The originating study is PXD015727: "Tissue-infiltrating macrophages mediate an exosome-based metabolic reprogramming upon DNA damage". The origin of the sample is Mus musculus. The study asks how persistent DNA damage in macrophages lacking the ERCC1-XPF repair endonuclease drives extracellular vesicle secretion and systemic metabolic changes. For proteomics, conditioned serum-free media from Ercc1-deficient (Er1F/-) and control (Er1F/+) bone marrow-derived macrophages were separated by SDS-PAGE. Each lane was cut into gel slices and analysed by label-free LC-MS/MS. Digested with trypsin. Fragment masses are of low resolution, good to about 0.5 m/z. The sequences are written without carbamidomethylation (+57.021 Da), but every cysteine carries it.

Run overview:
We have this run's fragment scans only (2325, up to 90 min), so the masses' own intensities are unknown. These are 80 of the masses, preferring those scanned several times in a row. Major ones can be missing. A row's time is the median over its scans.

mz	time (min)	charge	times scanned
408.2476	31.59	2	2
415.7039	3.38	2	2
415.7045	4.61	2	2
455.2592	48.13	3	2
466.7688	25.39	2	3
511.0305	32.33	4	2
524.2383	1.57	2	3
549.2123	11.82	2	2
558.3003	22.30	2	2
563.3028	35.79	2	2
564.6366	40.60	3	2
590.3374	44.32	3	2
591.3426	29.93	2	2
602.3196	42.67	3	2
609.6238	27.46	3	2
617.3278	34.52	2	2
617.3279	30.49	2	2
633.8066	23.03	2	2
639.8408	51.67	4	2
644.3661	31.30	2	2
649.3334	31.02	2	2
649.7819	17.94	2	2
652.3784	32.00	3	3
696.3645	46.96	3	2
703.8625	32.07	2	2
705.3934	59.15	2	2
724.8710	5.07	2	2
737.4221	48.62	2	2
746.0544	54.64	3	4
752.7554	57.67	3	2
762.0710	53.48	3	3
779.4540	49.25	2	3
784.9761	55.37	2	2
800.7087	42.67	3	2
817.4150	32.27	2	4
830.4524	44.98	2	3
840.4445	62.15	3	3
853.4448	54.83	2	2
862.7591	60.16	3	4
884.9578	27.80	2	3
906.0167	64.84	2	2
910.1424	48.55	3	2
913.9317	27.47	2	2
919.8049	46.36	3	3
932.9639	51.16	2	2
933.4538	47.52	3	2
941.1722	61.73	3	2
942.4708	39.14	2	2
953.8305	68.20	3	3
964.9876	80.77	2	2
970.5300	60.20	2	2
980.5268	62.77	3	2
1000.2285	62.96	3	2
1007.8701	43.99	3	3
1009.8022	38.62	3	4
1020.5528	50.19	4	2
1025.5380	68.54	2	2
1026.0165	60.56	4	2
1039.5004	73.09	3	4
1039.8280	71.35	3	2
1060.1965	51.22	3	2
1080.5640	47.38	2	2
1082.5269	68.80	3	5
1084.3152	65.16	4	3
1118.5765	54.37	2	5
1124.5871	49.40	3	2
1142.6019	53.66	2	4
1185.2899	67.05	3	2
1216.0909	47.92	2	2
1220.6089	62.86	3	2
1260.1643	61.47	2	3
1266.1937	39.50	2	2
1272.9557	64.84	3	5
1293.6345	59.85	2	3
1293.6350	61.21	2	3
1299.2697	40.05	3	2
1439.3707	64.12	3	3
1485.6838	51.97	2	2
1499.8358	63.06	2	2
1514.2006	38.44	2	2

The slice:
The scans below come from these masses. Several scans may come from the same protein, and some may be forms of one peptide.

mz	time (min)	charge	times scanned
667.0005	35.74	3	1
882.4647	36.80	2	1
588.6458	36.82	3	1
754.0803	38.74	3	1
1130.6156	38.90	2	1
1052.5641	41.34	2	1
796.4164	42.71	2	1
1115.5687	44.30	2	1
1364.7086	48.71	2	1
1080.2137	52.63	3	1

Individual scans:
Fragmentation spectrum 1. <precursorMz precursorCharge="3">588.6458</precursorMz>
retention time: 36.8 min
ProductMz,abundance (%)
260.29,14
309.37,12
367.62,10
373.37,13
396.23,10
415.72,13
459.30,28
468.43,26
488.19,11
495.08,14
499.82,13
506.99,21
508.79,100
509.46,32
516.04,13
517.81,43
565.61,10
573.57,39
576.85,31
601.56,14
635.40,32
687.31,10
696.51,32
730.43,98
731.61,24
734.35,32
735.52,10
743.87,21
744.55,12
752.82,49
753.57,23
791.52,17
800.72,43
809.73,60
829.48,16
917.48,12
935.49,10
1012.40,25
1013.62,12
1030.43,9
Explained peaks:
mz,ion
260.29,y2+
373.37,y3+
601.56,y5+
730.43,y6+
829.48,y7+
516.04,y10++
565.61,y11++
635.40,b5+
734.35,b6+
791.52,b7+
396.23,b7++
935.49,b9+
517.81,b10++
696.51,b13++
752.82,b14++
809.73,b15++
506.99,y10-H2O++
917.48,b9-H2O+
508.79,b10-H2O++
573.57,b11-H2O++
800.72,b15-H2O++
415.72,b8-H2O++ or y7++
468.43,b9++ or y4-H2O+
731.61,y6+ isotope
735.52,b6+ isotope
Peptide call: RTM(ox)TEVGGSVEDLILK, 0.99
Protein: Cathepsin D (Ctsd, P18242)

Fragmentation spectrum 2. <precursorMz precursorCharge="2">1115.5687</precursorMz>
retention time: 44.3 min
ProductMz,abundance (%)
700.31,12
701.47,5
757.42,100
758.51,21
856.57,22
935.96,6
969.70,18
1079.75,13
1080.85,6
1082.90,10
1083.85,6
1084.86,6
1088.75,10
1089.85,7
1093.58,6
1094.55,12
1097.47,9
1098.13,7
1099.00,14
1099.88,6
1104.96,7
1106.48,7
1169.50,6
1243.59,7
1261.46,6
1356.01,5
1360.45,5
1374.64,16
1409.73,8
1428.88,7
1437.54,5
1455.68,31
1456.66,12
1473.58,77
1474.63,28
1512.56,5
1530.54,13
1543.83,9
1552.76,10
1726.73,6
Explained peaks:
mz,ion
700.31,y6+
757.42,y7+
856.57,y8+
969.70,y9+
1082.90,y10+
1169.50,y11+
1428.88,y14+
1543.83,y15+
1261.46,b13+
1374.64,b14+
1473.58,b15+
1530.54,b16+
1726.73,b18+
1243.59,b13-H2O+
1455.68,b15-H2O+
1512.56,b16-H2O+
1106.48,prec-H2O++
701.47,y6+ isotope
758.51,y7+ isotope
1083.85,y10+ isotope
1456.66,b15-H2O+ isotope
1474.63,b15+ isotope
Peptide call: GGCEAIVDTGTSLLVGPVEEVK, 0.90
Protein: Cathepsin D (Ctsd, P18242)

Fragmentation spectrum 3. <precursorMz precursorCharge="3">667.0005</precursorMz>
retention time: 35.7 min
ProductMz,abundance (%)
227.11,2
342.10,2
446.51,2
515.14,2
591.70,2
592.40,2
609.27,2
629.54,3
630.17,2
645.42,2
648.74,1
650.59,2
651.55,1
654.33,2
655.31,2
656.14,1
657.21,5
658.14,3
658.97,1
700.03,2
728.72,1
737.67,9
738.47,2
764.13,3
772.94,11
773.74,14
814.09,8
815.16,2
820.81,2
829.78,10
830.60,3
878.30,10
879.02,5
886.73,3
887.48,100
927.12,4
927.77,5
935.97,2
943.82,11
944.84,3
Explained peaks:
mz,ion
657.21,y10++
737.67,y11++
772.94,y12++
829.78,y13++
943.82,y15++
629.54,y15+++
342.10,b3+
927.12,b15++
878.30,y14-H2O++ or y14-NH3++
Peptide call: ILDIACWVHHKYNSDK, 0.99
Protein: Cathepsin D (Ctsd, P18242)

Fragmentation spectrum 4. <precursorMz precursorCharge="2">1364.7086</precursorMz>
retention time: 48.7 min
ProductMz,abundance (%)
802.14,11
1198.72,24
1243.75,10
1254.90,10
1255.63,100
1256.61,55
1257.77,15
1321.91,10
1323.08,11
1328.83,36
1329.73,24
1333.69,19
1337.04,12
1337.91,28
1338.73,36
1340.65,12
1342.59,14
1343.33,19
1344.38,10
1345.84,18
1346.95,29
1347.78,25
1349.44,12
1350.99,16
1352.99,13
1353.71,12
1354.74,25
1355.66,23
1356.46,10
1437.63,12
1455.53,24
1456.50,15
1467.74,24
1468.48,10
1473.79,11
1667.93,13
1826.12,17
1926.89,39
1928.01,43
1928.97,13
Against scan 2, this peptide measures about 498.28 Da heavier. Recurring here: scan 2's b15+. Moved by the same mass: that scan's y6+ to 1198.72 (y10+ here), y7+ to 1255.63 (y11+ here), y8+ to 1354.74 (y12+ here), y9+ to 1467.74 (y13+ here), y11+ to 1667.93 (y15+ here).
Explained peaks:
mz,ion
1198.72,y10+
1255.63,y11+
1354.74,y12+
1467.74,y13+
1667.93,y15+
1826.12,y17+
1926.89,y18+
802.14,b8+
1473.79,b15+
1256.61,y11+ isotope
1928.01,y18+ isotope
Peptide call: GGCEAIVDTGTSLLVGPVEEVKELQK, 0.90
Protein: Cathepsin D (Ctsd, P18242)

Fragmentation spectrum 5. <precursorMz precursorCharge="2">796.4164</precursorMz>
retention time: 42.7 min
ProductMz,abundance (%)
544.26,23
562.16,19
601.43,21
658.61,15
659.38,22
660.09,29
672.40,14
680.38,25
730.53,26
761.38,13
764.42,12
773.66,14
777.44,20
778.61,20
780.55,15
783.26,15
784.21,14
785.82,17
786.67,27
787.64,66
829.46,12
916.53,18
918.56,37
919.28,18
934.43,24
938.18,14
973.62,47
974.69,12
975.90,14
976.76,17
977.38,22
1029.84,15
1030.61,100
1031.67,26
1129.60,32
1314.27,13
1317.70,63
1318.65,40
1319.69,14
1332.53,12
Relative to scan 1, the neutral mass is about 172.10 Da lighter. The peaks in common include scan 1's y5+, y6+ and y7+. Moved by the same mass: that scan's b6+ to 562.16 (b5+ here).
Explained peaks:
mz,ion
601.43,y5+
730.53,y6+
829.46,y7+
916.53,y8+
973.62,y9+
1030.61,y10+
1129.60,y11+
680.38,y13++
562.16,b5+
1332.53,b13+
544.26,b5-H2O+
787.64,prec-H2O++
974.69,y9+ isotope
1031.67,y10+ isotope
Peptide call: TMTEVGGSVEDLILK, 0.99
Protein: Cathepsin D (Ctsd, P18242)

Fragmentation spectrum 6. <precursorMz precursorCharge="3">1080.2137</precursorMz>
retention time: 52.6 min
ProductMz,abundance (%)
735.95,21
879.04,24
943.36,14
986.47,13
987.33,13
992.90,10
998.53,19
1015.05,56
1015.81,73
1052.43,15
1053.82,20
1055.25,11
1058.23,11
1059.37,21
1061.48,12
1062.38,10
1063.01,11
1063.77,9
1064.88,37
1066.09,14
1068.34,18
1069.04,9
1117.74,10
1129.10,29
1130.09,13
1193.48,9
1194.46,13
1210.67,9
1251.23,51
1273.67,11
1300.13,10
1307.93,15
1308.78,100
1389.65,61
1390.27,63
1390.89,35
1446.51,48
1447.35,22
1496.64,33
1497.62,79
Explained peaks:
mz,ion
943.36,y17++
986.47,y18++
1015.05,y19++
1064.88,y20++
1129.10,y21++
1389.65,y25++
1446.51,y26++
1496.64,y27++
998.53,y27+++
1210.67,b10+
1193.48,b10-NH3+ or y22++
Peptide call: M(ox)VTLYDNEEVGSESAQGAQSLLTELILRR, 0.90
Protein: Aspartyl aminopeptidase (Dnpep, Q9Z2W0)

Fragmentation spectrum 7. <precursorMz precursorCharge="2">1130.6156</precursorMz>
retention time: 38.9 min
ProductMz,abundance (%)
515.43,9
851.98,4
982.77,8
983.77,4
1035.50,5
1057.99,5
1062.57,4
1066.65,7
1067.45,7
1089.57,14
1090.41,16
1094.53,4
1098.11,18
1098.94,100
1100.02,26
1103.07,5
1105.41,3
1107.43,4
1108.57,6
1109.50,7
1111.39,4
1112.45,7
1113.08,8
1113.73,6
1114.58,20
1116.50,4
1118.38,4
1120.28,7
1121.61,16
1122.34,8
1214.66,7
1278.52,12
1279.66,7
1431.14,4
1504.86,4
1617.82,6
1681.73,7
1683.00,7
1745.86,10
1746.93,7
Explained peaks:
mz,ion
515.43,y5+
982.77,y9+
1278.52,b12+
1504.86,b14+
1617.82,b15+
1745.86,b16+
1121.61,prec-H2O++
983.77,y9+ isotope
1279.66,b12+ isotope
1746.93,b16+ isotope
Peptide call: RTM(ox)TEVGGSVEDLILKGPITK, 0.90
Protein: Cathepsin D (Ctsd, P18242)

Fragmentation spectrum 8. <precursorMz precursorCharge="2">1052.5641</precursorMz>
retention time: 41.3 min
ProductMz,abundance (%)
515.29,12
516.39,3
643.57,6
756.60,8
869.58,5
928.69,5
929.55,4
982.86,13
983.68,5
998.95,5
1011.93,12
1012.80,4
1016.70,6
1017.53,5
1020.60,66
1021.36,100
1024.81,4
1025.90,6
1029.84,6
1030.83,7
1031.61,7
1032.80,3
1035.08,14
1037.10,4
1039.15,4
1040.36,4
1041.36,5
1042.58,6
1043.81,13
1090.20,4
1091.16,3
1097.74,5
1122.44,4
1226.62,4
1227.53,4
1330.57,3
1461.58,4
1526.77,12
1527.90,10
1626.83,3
Compared with scan 7, this peptide measures about 156.10 Da lighter. The peaks in common include that scan's y5+ and y9+. Moved by the same mass: scan 7's b12+ to 1122.44 (b11+ here), b15+ to 1461.58 (b14+ here).
Explained peaks:
mz,ion
515.29,y5+
643.57,y6+
756.60,y7+
869.58,y8+
982.86,y9+
1097.74,y10+
1226.62,y11+
1526.77,y15+
928.69,y18++
1122.44,b11+
1461.58,b14+
1330.57,b13-H2O+
1043.81,prec-H2O++
516.39,y5+ isotope
983.68,y9+ isotope
1527.90,y15+ isotope
Peptide call: TM(ox)TEVGGSVEDLILKGPITK, 0.90
Protein: Cathepsin D (Ctsd, P18242)

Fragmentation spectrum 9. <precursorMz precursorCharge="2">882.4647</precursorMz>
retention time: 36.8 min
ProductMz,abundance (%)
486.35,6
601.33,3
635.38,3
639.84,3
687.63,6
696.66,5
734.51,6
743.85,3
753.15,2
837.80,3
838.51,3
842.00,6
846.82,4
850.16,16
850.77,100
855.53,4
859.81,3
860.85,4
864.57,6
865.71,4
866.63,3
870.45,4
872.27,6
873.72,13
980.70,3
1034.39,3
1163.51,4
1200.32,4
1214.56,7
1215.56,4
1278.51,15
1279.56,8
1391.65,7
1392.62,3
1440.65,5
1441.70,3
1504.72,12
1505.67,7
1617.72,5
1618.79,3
Against scan 7, this peptide measures about 496.30 Da lighter. Recurring here: scan 7's b12+, b14+ and b15+. Shifted by that mass: scan 7's y9+ to 486.35 (y4+ here).
Explained peaks:
mz,ion
486.35,y4+
601.33,y5+
635.38,b5+
1034.39,b10+
1163.51,b11+
1278.51,b12+
1391.65,b13+
1504.72,b14+
1617.72,b15+
873.72,prec-H2O++
1279.56,b12+ isotope
1392.62,b13+ isotope
1505.67,b14+ isotope
1618.79,b15+ isotope
Peptide call: RTM(ox)TEVGGSVEDLILK, 0.99
Protein: Cathepsin D (Ctsd, P18242)

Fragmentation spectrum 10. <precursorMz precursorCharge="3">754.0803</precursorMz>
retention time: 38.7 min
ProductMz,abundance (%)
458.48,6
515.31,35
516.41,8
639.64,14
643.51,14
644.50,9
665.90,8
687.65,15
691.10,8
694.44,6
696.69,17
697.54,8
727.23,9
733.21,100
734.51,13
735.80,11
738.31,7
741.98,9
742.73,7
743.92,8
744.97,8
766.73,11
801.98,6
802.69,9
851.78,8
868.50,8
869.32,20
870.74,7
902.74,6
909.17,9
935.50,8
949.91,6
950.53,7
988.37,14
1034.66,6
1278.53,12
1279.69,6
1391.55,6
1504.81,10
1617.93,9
Same neutral mass as scan 7, at another charge and at about the same time. Recurring here: that scan's b12+, b14+, b15+ and y5+.
Explained peaks:
mz,ion
458.48,y4+
515.31,y5+
643.51,y6+
735.80,y14++
734.51,b6+
935.50,b9+
1034.66,b10+
1278.53,b12+
639.64,b12++
1391.55,b13+
696.69,b13++
1504.81,b14+
1617.93,b15+
950.53,b18++
851.78,y8-H2O+
687.65,b13-H2O++
743.92,b14-H2O++
516.41,y5+ isotope
1279.69,b12+ isotope
Peptide call: RTM(ox)TEVGGSVEDLILKGPITK, 0.99
Protein: Cathepsin D (Ctsd, P18242)

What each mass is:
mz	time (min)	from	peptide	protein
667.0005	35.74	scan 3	ILDIACWVHHKYNSDK	Ctsd
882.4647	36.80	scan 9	RTM(ox)TEVGGSVEDLILK	Ctsd
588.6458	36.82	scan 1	RTM(ox)TEVGGSVEDLILK	Ctsd
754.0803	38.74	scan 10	RTM(ox)TEVGGSVEDLILKGPITK	Ctsd
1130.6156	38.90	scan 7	RTM(ox)TEVGGSVEDLILKGPITK	Ctsd
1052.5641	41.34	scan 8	TM(ox)TEVGGSVEDLILKGPITK	Ctsd
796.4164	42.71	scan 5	TMTEVGGSVEDLILK	Ctsd
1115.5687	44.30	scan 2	GGCEAIVDTGTSLLVGPVEEVK	Ctsd
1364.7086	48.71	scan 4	GGCEAIVDTGTSLLVGPVEEVKELQK	Ctsd
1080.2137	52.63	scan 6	M(ox)VTLYDNEEVGSESAQGAQSLLTELILRR	Dnpep

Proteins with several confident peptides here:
- Scans 1, 2, 3, 4, 5, 7, 8, 9 and 10: 7 peptides of Cathepsin D (Ctsd, P18242). These scans cover residues 34-54, 112-127 and 286-311 of its 410 residues.